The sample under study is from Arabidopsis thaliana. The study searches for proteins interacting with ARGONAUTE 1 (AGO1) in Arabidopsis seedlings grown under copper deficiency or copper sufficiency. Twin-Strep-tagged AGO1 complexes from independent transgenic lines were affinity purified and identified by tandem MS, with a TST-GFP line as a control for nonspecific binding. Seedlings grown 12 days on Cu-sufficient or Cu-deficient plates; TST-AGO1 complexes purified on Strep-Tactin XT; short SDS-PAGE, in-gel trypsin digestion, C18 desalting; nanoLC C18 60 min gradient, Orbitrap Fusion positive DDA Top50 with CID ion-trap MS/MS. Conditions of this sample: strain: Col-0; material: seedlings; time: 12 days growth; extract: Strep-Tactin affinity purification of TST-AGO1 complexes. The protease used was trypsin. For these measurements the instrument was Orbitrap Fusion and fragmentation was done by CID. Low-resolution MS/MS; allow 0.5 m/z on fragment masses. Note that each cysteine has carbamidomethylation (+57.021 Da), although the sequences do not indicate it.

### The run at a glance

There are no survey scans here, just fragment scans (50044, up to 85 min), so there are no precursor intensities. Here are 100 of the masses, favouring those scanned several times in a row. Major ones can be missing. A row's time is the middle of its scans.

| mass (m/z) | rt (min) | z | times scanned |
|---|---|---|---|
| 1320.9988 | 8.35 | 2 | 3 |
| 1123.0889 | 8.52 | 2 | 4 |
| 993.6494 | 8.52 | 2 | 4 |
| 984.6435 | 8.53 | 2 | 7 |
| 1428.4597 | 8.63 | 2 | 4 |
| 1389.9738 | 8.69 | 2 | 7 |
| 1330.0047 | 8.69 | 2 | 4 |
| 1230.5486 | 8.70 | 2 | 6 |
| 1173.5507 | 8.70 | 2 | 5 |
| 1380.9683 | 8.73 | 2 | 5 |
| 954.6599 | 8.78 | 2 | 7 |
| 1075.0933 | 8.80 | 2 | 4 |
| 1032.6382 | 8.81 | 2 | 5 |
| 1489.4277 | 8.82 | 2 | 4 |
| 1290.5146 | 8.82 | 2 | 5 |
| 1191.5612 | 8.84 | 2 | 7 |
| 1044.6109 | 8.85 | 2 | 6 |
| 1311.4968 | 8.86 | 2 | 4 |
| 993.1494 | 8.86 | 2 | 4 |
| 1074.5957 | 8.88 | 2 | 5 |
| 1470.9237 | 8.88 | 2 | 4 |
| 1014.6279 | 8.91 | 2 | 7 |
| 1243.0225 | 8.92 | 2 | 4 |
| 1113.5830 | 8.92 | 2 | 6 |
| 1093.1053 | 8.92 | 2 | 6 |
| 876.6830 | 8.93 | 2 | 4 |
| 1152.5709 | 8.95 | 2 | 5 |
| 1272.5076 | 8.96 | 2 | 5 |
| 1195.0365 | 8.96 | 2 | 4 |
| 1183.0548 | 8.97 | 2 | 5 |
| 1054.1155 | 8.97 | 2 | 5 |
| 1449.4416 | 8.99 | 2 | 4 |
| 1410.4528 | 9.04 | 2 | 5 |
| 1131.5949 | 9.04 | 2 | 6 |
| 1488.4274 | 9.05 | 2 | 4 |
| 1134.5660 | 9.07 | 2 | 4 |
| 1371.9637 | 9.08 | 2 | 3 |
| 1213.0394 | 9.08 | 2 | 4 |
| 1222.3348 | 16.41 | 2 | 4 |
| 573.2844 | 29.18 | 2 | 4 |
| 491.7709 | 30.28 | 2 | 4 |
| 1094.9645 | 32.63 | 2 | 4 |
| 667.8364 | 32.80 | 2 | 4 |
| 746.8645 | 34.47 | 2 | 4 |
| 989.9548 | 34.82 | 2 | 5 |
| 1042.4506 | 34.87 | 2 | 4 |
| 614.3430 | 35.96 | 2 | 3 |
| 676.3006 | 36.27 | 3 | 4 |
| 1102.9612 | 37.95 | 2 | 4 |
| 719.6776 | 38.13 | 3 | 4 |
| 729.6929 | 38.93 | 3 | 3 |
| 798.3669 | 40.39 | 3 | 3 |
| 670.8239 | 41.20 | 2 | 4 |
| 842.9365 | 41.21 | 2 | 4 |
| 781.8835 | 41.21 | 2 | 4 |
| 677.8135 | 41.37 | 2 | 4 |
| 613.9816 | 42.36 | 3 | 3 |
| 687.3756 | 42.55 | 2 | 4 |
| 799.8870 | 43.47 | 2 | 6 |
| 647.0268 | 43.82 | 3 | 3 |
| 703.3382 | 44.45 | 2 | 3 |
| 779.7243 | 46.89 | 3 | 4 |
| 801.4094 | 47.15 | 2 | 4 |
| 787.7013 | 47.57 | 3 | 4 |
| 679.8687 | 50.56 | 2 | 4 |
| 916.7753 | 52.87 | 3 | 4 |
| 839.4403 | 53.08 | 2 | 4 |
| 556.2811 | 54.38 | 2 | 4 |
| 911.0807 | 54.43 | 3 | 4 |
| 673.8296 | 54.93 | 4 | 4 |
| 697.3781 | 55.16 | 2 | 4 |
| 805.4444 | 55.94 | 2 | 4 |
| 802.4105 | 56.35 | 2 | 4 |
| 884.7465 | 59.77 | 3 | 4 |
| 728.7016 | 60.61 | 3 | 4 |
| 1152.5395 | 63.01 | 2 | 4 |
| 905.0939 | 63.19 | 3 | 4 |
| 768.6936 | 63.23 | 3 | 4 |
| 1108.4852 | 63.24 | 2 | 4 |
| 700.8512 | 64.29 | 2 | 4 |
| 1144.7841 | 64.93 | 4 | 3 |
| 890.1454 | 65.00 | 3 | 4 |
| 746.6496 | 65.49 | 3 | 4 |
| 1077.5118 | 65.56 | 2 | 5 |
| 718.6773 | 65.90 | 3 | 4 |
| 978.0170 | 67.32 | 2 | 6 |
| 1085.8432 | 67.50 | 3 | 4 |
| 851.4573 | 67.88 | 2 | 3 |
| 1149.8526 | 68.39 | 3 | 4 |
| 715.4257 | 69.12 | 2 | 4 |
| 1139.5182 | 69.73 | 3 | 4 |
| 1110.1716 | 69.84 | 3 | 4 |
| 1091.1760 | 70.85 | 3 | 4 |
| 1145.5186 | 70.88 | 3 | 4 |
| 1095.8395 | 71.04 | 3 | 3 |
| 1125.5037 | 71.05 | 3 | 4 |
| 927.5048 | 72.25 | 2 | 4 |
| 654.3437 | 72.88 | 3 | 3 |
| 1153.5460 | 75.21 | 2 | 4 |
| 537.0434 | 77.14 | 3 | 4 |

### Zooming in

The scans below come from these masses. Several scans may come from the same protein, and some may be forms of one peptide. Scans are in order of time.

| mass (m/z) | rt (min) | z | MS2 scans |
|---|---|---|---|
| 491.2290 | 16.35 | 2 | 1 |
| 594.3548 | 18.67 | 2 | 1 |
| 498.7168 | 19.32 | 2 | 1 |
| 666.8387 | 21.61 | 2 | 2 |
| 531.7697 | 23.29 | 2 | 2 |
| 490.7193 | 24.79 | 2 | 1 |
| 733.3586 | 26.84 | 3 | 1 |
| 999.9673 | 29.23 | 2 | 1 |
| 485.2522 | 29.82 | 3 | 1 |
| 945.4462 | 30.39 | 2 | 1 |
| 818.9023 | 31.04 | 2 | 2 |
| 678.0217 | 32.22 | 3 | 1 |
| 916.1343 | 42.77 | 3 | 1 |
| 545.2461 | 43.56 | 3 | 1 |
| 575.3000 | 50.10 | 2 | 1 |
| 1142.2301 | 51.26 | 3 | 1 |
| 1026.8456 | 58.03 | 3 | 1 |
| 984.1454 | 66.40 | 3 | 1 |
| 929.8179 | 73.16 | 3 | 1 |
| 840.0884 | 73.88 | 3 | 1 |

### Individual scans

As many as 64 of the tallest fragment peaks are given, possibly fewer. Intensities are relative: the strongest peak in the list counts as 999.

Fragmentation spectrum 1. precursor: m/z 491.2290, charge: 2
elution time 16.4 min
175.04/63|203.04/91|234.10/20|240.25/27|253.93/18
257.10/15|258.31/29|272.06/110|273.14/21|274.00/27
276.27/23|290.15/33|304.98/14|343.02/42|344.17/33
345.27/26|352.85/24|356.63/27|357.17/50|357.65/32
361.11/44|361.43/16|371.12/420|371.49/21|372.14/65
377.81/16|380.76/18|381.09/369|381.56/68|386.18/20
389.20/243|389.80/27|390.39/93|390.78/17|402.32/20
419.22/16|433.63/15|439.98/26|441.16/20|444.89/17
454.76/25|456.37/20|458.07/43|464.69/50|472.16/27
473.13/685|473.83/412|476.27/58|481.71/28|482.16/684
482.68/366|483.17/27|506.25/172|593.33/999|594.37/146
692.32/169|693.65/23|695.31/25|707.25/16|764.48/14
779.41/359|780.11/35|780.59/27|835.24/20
Identified fragments: a2 (175.04); b2 (203.04); b3-H2O (272.06); b3 (290.15); a4 (361.11); b4-H2O (371.12); b4 (389.20); y4 (419.22); b5 (476.27); precursor-H2O^2+ (482.16); y5 (506.25); y6 (593.33); y6 M+1 (594.37); y7 (692.32); y8 (779.41)
Top candidate: DSSVSSNSAK [confident]
Source protein: Protein FREE1 (FREE1, Q9ASS2)

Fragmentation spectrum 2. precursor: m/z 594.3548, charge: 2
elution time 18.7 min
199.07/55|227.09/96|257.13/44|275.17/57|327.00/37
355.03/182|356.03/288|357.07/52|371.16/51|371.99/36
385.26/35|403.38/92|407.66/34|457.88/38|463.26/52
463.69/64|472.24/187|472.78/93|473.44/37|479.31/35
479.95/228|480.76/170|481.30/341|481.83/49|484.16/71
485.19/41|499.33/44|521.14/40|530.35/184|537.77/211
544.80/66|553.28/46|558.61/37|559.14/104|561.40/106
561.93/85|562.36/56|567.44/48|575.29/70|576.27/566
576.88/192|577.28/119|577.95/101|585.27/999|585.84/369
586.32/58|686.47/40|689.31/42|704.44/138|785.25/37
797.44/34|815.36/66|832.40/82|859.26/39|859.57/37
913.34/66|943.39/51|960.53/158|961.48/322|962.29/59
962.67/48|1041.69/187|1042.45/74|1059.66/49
Identified fragments: a2 (199.07); b2 (227.09); y2-H2O (257.13); y2 (275.17); b3 (356.03); b3 M+1 (357.07); y3-H2O (385.26); y3 (403.38); y8-H2O^2+ (472.24); y8^2+ (481.30); b4 (484.16); y9^2+ (537.77); y6-H2O (686.47); y6 (704.44); b7 (785.25); y7-NH3 (815.36); y7 (832.40); b8 (913.34); y8-H2O (943.39); y8 (961.48); y8 M+1 (962.29); b9 (1041.69)
Top candidate: LIEQTAEKKK [confident]
Source protein: Protein FREE1 (FREE1, Q9ASS2)

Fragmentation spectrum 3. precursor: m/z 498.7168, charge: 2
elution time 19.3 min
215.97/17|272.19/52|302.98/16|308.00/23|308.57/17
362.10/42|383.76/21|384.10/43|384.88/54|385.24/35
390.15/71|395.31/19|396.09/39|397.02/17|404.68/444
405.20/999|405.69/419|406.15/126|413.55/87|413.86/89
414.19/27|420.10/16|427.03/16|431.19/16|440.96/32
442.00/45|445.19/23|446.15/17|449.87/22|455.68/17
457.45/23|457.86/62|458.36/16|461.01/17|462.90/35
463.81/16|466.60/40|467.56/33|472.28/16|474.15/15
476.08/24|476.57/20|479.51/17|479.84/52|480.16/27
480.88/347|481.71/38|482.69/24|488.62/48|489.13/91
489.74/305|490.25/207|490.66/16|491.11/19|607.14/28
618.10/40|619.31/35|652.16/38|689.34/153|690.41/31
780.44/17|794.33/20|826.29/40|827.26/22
Identified fragments: b2 (308.00); y3 (390.15); a4 (480.16); y4 (489.13); precursor-H2O^2+ (489.74); b5 (607.14); y6 (689.34); y6 M+1 (690.41)
Top candidate: CM(+15.99)AEVSQR [probable]
Source protein: Protein FREE1 (FREE1, Q9ASS2)

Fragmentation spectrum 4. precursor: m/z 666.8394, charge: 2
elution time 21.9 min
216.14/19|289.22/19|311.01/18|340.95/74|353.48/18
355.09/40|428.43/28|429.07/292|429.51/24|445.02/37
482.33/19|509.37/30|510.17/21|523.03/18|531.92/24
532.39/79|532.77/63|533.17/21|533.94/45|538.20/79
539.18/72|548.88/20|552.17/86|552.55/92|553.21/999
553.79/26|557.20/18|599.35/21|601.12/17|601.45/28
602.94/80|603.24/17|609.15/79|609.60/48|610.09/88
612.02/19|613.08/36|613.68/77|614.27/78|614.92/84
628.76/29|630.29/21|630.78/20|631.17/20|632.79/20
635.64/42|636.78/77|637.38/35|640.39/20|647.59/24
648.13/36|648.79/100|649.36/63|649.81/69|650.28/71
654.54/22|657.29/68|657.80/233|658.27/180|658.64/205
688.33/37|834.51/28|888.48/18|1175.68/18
Identified fragments: y2 (289.22); y9^2+ (602.94); b5-H2O (610.09); precursor-H2O^2+ (657.80); y5-NH3 (688.33); y6 (834.51); b7 (888.48)
Top candidate: KLQEEMERNR [likely]
Source protein: Protein FREE1 (FREE1, Q9ASS2), if the peptide is right

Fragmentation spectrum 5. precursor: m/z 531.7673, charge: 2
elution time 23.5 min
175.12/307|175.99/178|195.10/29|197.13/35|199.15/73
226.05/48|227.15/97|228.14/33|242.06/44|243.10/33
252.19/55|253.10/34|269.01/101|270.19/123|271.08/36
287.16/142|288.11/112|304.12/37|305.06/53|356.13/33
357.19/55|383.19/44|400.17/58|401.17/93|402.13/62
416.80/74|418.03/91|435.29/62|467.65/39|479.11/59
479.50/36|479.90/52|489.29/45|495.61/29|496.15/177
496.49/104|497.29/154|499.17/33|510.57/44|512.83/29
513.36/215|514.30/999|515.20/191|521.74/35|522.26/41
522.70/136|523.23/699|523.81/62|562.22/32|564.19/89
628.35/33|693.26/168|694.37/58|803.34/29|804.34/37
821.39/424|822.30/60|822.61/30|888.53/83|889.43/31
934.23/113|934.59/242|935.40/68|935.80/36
Identified fragments: y1 (175.12); b2 (242.06); y2-NH3 (287.16); y2 (304.12); y3-NH3 (418.03); y3 (435.29); b4 (499.17); precursor-H2O^2+ (523.23); y4 (564.19); b5 (628.35); y5 (693.26); y5 M+1 (694.37); y6-H2O (803.34); y6-NH3 (804.34); y6 (821.39); y6 M+1 (822.30); b7 (888.53); b7 M+1 (889.43); y7 (934.59); y7 M+1 (935.40)
Top candidate: KLQEEMER [confident]
Source protein: Protein FREE1 (FREE1, Q9ASS2)

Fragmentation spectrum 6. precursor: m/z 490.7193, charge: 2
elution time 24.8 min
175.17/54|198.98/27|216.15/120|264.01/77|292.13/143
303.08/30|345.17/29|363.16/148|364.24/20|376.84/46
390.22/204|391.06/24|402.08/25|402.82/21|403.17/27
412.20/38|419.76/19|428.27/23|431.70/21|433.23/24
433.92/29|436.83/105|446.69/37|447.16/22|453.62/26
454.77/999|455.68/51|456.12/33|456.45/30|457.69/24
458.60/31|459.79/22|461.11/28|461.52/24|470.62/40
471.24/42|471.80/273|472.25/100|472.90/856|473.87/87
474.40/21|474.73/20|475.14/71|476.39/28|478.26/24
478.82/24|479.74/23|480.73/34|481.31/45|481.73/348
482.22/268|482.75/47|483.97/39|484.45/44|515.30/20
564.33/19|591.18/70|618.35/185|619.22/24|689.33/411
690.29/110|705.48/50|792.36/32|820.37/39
Relative to scan 3, this peptide measures about 16.00 Da lighter. The peaks in common include that scan's y3 and y6. Shifted by that mass: that scan's b2 to 292.13, b5 to 591.18.
Identified fragments: y1 (175.17); a2 (264.01); b2 (292.13); b3 (363.16); b3 M+1 (364.24); y3 (390.22); y3 M+1 (391.06); y4-H2O (471.24); y4-NH3 (472.25); precursor-H2O^2+ (481.73); b5 (591.18); y5 (618.35); y5 M+1 (619.22); y6 (689.33); y6 M+1 (690.29); y7 (820.37)
Top candidate: CMAEVSQR [confident]
Source protein: Protein FREE1 (FREE1, Q9ASS2)

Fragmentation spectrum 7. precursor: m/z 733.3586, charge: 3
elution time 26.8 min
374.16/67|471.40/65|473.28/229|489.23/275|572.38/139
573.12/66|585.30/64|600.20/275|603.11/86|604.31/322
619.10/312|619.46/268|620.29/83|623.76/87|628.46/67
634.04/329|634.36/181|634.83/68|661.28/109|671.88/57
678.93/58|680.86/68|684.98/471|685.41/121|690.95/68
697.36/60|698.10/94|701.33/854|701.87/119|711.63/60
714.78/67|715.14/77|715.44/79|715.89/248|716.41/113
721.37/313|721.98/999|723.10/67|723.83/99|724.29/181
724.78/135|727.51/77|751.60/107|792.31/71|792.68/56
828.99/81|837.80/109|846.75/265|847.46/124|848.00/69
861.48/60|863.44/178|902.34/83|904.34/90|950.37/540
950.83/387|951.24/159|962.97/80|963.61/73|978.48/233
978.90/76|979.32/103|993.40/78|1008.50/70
Identified fragments: y3 (374.16); y4 (489.23); y5 (604.31); y11^2+ (623.76); y17^3+ (634.04); y6 (661.28); y13^2+ (716.41); y15^2+ (837.80); y8 (861.48); y16^2+ (902.34); y17^2+ (950.37); y9 (1008.50)
Top candidate: QGLPEQNGKTHFEAGDDRAK [confident]
Source protein: Photosystem I reaction center subunit V, chloroplastic (PSAG, Q9S7N7)

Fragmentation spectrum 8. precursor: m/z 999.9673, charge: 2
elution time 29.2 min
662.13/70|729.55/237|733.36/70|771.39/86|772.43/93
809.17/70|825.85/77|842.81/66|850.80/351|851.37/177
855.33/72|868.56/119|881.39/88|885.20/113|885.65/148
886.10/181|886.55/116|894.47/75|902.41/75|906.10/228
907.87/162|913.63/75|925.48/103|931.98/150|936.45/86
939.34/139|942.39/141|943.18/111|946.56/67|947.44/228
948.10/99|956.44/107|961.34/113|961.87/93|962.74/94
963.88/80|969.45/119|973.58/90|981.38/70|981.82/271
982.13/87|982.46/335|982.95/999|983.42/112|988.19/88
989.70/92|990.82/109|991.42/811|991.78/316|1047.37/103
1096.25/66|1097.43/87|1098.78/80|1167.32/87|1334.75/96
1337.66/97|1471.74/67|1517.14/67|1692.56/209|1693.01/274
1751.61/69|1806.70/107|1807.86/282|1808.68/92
Relative to scan 7, this peptide measures about 199.13 Da lighter. Shifted by that mass, divided by the ion's charge: that scan's y8 to 662.13 (y6 here), y9 to 809.17 (y7 here), y17^2+ to 850.80 (y15^2+ here).
Identified fragments: y6 (662.13); y7 (809.17); y15^2+ (850.80); b16^2+ (855.33); y8 (946.56); precursor-H2O^2+ (991.42); precursor-NH3^2+ (991.78); y9 (1047.37); b12 (1337.66); b17-H2O (1806.70); b17-NH3 (1807.86); b17-NH3 M+1 (1808.68)
Top candidate: QGLPEQNGKTHFEAGDDR [probable]
Source protein: Photosystem I reaction center subunit V, chloroplastic (PSAG, Q9S7N7)

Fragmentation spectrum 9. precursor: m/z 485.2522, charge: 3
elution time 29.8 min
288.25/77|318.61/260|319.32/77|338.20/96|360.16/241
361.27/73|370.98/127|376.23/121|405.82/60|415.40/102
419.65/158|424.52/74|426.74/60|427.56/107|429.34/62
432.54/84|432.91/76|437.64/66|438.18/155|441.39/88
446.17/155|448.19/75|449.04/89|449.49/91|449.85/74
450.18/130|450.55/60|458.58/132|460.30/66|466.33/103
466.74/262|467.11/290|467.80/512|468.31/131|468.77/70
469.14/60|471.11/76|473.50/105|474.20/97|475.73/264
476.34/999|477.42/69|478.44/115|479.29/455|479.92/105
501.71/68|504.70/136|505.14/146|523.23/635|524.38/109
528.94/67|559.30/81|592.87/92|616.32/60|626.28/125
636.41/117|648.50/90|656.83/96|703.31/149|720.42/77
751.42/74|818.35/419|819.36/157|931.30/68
Identified fragments: y3 (360.16); y3 M+1 (361.27); y6^2+ (376.23); y7^2+ (419.65); b4 (446.17); y8^2+ (448.19); b9^2+ (466.33); precursor-H2O^3+ (479.29); y9^2+ (504.70); y4 (523.23); y4 M+1 (524.38); b5 (559.30); b6 (616.32); y5 (636.41); b7 (703.31); y6 (751.42); b8 (818.35); b8 M+1 (819.36); b9 (931.30)
Top candidate: SRSDLGSDLYGKR [confident]
Source protein: Protein FREE1 (FREE1, Q9ASS2)

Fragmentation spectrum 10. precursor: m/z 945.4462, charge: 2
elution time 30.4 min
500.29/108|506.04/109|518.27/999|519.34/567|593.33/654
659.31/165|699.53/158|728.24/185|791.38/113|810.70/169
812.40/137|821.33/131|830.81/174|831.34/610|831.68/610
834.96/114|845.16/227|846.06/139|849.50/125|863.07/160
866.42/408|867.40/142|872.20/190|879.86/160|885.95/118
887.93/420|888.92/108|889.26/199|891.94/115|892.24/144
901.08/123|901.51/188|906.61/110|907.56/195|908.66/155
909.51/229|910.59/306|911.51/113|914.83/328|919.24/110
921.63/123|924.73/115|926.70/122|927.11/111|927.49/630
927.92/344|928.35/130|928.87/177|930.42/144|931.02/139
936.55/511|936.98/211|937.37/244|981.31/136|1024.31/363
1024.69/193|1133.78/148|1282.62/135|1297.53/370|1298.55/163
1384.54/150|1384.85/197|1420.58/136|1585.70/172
Compared with scan 1, this peptide measures about 908.43 Da heavier. Recurring here: scan 1's y6. Moved by the same mass: that scan's b4 to 1297.53 (b13 here), b5 to 1384.85 (b14 here).
Identified fragments: y6 (593.33); y9-NH3 (849.50); y9 (866.42); y9 M+1 (867.40); b9 (909.51); precursor-H2O^2+ (936.55); y10 (981.31); b10 (1024.31); b13 (1297.53); b13 M+1 (1298.55); b14 (1384.85); b16 (1585.70)
Top candidate: SISFSSSGRDSSVSSNSAK [confident]
Source protein: Protein FREE1 (FREE1, Q9ASS2)

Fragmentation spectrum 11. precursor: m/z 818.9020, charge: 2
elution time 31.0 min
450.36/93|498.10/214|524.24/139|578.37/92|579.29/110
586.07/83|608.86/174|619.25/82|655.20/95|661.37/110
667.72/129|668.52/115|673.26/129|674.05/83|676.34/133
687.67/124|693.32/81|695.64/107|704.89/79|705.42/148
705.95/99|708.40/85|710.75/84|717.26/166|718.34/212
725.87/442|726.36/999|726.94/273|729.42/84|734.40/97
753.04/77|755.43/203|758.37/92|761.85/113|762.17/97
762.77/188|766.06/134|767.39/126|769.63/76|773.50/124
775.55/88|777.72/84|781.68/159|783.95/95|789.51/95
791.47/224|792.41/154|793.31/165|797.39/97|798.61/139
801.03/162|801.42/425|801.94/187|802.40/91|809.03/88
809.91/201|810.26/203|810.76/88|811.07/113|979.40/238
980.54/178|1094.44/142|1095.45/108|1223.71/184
Identified fragments: y3 (450.36); y4 (578.37); y12^2+ (676.34); y13^2+ (726.36); y6 (734.40); y7 (791.47); precursor-H2O^2+ (809.91); y9 (979.40); y9 M+1 (980.54); y10 (1094.44); y10 M+1 (1095.45); y11 (1223.71)
Top candidate: ADVQEDSTGGVQKFR [confident]
Source protein: Protein FREE1 (FREE1, Q9ASS2)

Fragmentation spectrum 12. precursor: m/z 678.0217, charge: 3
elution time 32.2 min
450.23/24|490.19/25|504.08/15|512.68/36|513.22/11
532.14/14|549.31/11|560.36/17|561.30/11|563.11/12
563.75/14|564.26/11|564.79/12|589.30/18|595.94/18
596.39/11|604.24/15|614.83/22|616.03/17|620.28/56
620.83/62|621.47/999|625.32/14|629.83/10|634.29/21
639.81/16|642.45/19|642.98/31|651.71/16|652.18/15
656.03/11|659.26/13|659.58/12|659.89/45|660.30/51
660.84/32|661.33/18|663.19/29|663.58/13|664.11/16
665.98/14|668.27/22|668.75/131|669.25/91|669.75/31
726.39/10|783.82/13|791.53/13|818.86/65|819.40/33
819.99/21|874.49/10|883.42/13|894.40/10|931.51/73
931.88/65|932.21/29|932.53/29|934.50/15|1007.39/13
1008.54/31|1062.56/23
Identified fragments: y9^2+ (490.19); b12^2+ or y17^3+ (621.47); b14-H2O^2+ (669.25); y15^2+ (818.86); y17^2+ (931.51)
Top candidate: AVPKADVQEDSTGGVQKFR [probable]
Source protein: Protein FREE1 (FREE1, Q9ASS2)

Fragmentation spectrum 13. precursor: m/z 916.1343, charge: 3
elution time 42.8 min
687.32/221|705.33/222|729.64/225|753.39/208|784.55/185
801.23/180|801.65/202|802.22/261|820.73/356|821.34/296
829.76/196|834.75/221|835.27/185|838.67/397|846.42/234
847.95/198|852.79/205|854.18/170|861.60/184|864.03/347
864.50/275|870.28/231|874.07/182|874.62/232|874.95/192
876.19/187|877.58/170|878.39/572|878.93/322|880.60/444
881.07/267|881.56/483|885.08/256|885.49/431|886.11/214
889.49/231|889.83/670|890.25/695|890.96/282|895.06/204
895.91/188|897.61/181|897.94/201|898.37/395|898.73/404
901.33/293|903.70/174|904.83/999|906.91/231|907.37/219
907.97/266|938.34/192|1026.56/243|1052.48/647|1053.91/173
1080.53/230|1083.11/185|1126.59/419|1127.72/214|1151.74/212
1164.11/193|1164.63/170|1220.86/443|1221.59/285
Identified fragments: y23^3+ (820.73); b17^2+ (847.95); y7 (881.56); y16^2+ (890.25); b18^2+ (904.83); y8 (938.34); y9 (1052.48); y10 (1151.74); b23^2+ (1164.11); b24^2+ (1220.86)
Top candidate: TADGDEGGKHQLITATVNGGKLYICK [probable]
Source protein: Oxygen-evolving enhancer protein 2-1, chloroplastic (PSBP1, Q42029) (or a close relative)

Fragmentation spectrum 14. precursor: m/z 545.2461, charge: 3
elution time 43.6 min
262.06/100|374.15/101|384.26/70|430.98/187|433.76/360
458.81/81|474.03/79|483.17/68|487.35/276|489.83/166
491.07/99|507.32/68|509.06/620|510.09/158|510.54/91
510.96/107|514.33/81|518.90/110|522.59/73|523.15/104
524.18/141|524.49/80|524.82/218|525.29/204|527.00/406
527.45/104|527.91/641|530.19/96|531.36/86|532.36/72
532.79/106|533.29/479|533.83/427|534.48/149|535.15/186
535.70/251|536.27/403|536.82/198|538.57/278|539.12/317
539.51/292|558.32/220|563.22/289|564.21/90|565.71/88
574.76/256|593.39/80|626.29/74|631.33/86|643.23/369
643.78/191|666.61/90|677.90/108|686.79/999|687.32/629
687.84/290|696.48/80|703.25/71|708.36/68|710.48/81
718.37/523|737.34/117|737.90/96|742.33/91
Identified fragments: b2 (262.06); y7^2+ (433.76); b4 (509.06); b4 M+1 (510.09); precursor-H2O^3+ (539.51); y10^2+ (563.22); y11^2+ or b12-H2O^2+ (643.23); y12^2+ (686.79); y13^2+ (737.34)
Top candidate: CTSCGSDFGAFIRR [confident]
Source protein: Protein FREE1 (FREE1, Q9ASS2)

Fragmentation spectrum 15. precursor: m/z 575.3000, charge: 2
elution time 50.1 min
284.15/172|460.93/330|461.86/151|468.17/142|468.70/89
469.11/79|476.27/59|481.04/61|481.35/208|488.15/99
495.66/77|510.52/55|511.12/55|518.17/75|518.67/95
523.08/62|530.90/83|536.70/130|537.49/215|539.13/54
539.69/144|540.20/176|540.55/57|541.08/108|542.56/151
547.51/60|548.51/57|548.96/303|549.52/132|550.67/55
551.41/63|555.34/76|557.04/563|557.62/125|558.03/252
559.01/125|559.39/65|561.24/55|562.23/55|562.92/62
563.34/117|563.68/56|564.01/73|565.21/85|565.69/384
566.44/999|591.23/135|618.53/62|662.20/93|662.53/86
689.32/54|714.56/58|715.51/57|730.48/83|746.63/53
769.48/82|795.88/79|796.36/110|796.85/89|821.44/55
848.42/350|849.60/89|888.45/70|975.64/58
Identified fragments: b3-H2O (284.15); y4 (476.27); y8^2+ (481.35); b4 (488.15); b5 (559.39); precursor-H2O^2+ (566.44); y5 (591.23); y6 (662.20); y7 (848.42); y7 M+1 (849.60); b8 (888.45)
Top candidate: STIWADTLSR [confident]
Source protein: Clathrin interactor EPSIN 3 (EPSIN3, Q93YP4)

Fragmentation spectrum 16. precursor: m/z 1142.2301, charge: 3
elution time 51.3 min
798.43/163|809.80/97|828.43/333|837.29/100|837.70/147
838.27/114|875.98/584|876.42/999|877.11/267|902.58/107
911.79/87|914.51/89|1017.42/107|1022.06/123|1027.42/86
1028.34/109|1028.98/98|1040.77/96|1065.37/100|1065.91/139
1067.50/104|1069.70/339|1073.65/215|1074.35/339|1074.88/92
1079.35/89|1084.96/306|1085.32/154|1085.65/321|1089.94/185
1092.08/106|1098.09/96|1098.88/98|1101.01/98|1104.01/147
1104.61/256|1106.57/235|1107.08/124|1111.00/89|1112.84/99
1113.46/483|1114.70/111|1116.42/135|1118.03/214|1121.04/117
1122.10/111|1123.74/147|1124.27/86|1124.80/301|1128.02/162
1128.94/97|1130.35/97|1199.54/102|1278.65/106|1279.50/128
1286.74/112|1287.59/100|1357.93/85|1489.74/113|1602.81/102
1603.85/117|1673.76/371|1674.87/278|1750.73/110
Identified fragments: b16^2+ (837.70); y18^2+ (876.42); y19^2+ (911.79); b22^2+ (1069.70); y22^2+ (1073.65); b23^2+ (1113.46); y23^2+ (1124.27); y11 (1199.54); b12 (1278.65); y12 (1286.74); y12 M+1 (1287.59); b15 (1602.81); b15 M+1 (1603.85); b16 (1673.76); b16 M+1 (1674.87); y18 (1750.73)
Top candidate: SPVYSERDGGETPQVAPPGAAASPLAENISVDNK selected as M+1 [possible]
Source protein: Clathrin interactor EPSIN 3 (EPSIN3, Q93YP4), if the peptide is right

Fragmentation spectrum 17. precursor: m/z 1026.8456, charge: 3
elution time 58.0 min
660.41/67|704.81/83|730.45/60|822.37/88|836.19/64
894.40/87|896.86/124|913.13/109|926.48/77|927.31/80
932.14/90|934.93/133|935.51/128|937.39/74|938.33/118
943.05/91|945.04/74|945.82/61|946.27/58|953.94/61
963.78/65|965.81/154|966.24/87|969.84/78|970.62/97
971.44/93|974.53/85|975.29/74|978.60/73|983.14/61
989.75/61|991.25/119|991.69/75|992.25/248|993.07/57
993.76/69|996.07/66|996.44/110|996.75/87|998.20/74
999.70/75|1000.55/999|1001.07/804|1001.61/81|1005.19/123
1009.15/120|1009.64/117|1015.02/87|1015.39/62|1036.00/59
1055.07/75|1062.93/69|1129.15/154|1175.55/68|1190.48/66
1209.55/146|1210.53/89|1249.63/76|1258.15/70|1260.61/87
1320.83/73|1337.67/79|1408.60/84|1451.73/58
Identified fragments: y13^2+ (704.81); y7 (822.37); b19^2+ (934.93); y8 (937.39); b20^2+ (963.78); b10 (970.62); b11-H2O (1009.64); y11 (1209.55); y11 M+1 (1210.53); b26^2+ (1258.15); y12 (1337.67); y13 (1408.60)
Top candidate: KFALVGIGAIGCSPNALAQGSQDGTTCVER selected as M+1 [probable]
Source protein: GDSL esterase/lipase At1g29660 (At1g29660, Q9C7N5)

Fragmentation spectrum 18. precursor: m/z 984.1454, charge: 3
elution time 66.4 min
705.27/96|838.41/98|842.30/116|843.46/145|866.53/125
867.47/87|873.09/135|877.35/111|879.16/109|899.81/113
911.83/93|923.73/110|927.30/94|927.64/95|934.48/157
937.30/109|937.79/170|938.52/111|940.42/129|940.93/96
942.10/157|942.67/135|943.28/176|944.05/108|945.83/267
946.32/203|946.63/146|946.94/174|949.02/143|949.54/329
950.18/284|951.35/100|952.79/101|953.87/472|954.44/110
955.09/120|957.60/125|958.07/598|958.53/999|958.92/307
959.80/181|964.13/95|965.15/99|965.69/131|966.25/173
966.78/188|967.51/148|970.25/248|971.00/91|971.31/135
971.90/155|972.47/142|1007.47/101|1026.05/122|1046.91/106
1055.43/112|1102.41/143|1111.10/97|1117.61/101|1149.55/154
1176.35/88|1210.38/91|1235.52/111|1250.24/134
Identified fragments: y8 (937.30); b20^2+ (943.28); b21^2+ (1007.47); y11 (1210.38)
Top candidate: FALVGIGAIGCSPNALAQGSEDGTTCVER [probable]
Source protein: GDSL esterase/lipase At1g29660 (At1g29660, Q9C7N5) (or a close relative)

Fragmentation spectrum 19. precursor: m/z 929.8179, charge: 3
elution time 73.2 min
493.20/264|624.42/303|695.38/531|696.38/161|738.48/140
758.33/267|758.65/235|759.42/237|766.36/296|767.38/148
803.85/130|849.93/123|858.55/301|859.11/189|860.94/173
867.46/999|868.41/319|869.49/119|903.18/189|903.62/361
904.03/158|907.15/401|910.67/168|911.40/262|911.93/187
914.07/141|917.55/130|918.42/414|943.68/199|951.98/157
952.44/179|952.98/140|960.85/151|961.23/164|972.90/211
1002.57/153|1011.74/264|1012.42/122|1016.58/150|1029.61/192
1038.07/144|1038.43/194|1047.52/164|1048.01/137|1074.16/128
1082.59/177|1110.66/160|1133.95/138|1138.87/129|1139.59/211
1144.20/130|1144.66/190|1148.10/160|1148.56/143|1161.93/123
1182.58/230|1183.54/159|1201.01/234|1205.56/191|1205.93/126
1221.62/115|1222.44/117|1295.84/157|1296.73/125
Identified fragments: y4 (493.20); y5 (624.42); y6 (695.38); y6 M+1 (696.38); y7 (766.36); y7 M+1 (767.38); b15^2+ (860.94); y8 (867.46); y8 M+1 (868.41); b16^2+ (911.40); b17^2+ (961.23); b18^2+ (1011.74); b19^2+ (1047.52); b20^2+ (1082.59); b21^2+ (1148.10); y11 (1182.58); y11 M+1 (1183.54); b22^2+ (1221.62)
Top candidate: IRLQSNSYTTNTLLDTVTAAMFQAK [confident]
Source protein: Protein FREE1 (FREE1, Q9ASS2)

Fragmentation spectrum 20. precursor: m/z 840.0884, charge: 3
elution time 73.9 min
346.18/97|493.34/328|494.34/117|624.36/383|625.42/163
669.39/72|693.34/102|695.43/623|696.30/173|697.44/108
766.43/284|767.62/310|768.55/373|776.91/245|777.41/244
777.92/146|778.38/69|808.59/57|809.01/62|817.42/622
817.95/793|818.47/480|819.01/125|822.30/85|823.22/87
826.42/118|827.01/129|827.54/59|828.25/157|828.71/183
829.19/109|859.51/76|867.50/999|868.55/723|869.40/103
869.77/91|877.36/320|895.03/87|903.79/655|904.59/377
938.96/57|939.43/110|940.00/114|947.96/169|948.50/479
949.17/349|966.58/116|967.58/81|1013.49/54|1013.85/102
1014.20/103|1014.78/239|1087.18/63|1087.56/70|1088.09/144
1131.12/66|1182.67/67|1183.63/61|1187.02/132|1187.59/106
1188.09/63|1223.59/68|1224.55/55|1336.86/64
Against scan 19, the neutral mass is about 269.19 Da lighter. The peaks in common include scan 19's y4, y5, y6, y7, y8 and y11. Shifted by that mass, divided by the ion's charge: that scan's b16^2+ to 776.91 (b14^2+ here), b17^2+ to 826.42 (b15^2+ here), b18^2+ to 877.36 (b16^2+ here), b20^2+ to 947.96 (b18^2+ here), b21^2+ to 1013.85 (b19^2+ here).
Identified fragments: y3 (346.18); y4 (493.34); y4 M+1 (494.34); y5 (624.36); y5 M+1 (625.42); b6 (693.34); y6 (695.43); y6 M+1 (696.30); y7 (766.43); b14^2+ (776.91); b15-H2O^2+ (817.42); b15^2+ (826.42); y8 (867.50); b16^2+ (877.36); b17-H2O^2+ (903.79); b18-H2O^2+ (938.96); b18^2+ (947.96); y9 (966.58); y9 M+1 (967.58); b19^2+ (1013.85); y11 (1182.67); y11 M+1 (1183.63); b22^2+ (1187.02); b11 (1223.59); b11 M+1 (1224.55); b12 (1336.86)
Top candidate: LQSNSYTTNTLLDTVTAAMFQAK [confident]
Source protein: Protein FREE1 (FREE1, Q9ASS2)

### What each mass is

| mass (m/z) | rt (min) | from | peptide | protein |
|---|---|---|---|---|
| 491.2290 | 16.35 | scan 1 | DSSVSSNSAK | FREE1 |
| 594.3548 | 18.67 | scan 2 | LIEQTAEKKK | FREE1 |
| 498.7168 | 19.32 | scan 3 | CM(+15.99)AEVSQR | FREE1 |
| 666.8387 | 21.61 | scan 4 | KLQEEMERNR (uncertain) | FREE1, if the peptide is right |
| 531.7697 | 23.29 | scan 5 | KLQEEMER | FREE1 |
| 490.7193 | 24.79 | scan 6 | CMAEVSQR | FREE1 |
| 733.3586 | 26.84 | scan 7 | QGLPEQNGKTHFEAGDDRAK | PSAG |
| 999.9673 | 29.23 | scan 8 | QGLPEQNGKTHFEAGDDR | PSAG |
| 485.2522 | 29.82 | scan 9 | SRSDLGSDLYGKR | FREE1 |
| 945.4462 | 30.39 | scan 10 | SISFSSSGRDSSVSSNSAK | FREE1 |
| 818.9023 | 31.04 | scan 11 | ADVQEDSTGGVQKFR | FREE1 |
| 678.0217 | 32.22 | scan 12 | AVPKADVQEDSTGGVQKFR | FREE1 |
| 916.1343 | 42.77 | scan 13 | TADGDEGGKHQLITATVNGGKLYICK | PSBP1 (or a close relative) |
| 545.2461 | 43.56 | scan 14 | CTSCGSDFGAFIRR | FREE1 |
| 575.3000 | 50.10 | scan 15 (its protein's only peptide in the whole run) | STIWADTLSR | EPSIN3 (rests on one peptide) |
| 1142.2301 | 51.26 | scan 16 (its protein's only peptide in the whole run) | SPVYSERDGGETPQVAPPGAAASPLAENISVDNK selected as M+1 (uncertain) | EPSIN3, if the peptide is right (rests on one peptide) |
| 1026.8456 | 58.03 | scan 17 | KFALVGIGAIGCSPNALAQGSQDGTTCVER selected as M+1 | At1g29660 |
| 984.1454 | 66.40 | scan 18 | FALVGIGAIGCSPNALAQGSEDGTTCVER | At1g29660 (or a close relative) |
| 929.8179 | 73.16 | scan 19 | IRLQSNSYTTNTLLDTVTAAMFQAK | FREE1 |
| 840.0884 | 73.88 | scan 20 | LQSNSYTTNTLLDTVTAAMFQAK | FREE1 |

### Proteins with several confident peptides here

- Scans 1, 2, 3, 5, 6, 9, 10, 11, 12, 14, 19 and 20: 11 peptides of Protein FREE1 (FREE1, Q9ASS2). These scans cover residues 216-228, 277-295, 299-317, 386-410, 424-433, 461-474, 510-517 and 540-547 of its 601 residues. Scan 4 may belong here too.
- Scans 7 and 8: 2 peptides of Photosystem I reaction center subunit V, chloroplastic (PSAG, Q9S7N7). These scans cover residues 94-113 of its 160 residues.
- Scans 17 and 18: 2 peptides of GDSL esterase/lipase At1g29660 (At1g29660, Q9C7N5). These scans cover residues 214-243 of its 364 residues. 1 of the peptides could also come from a close relative.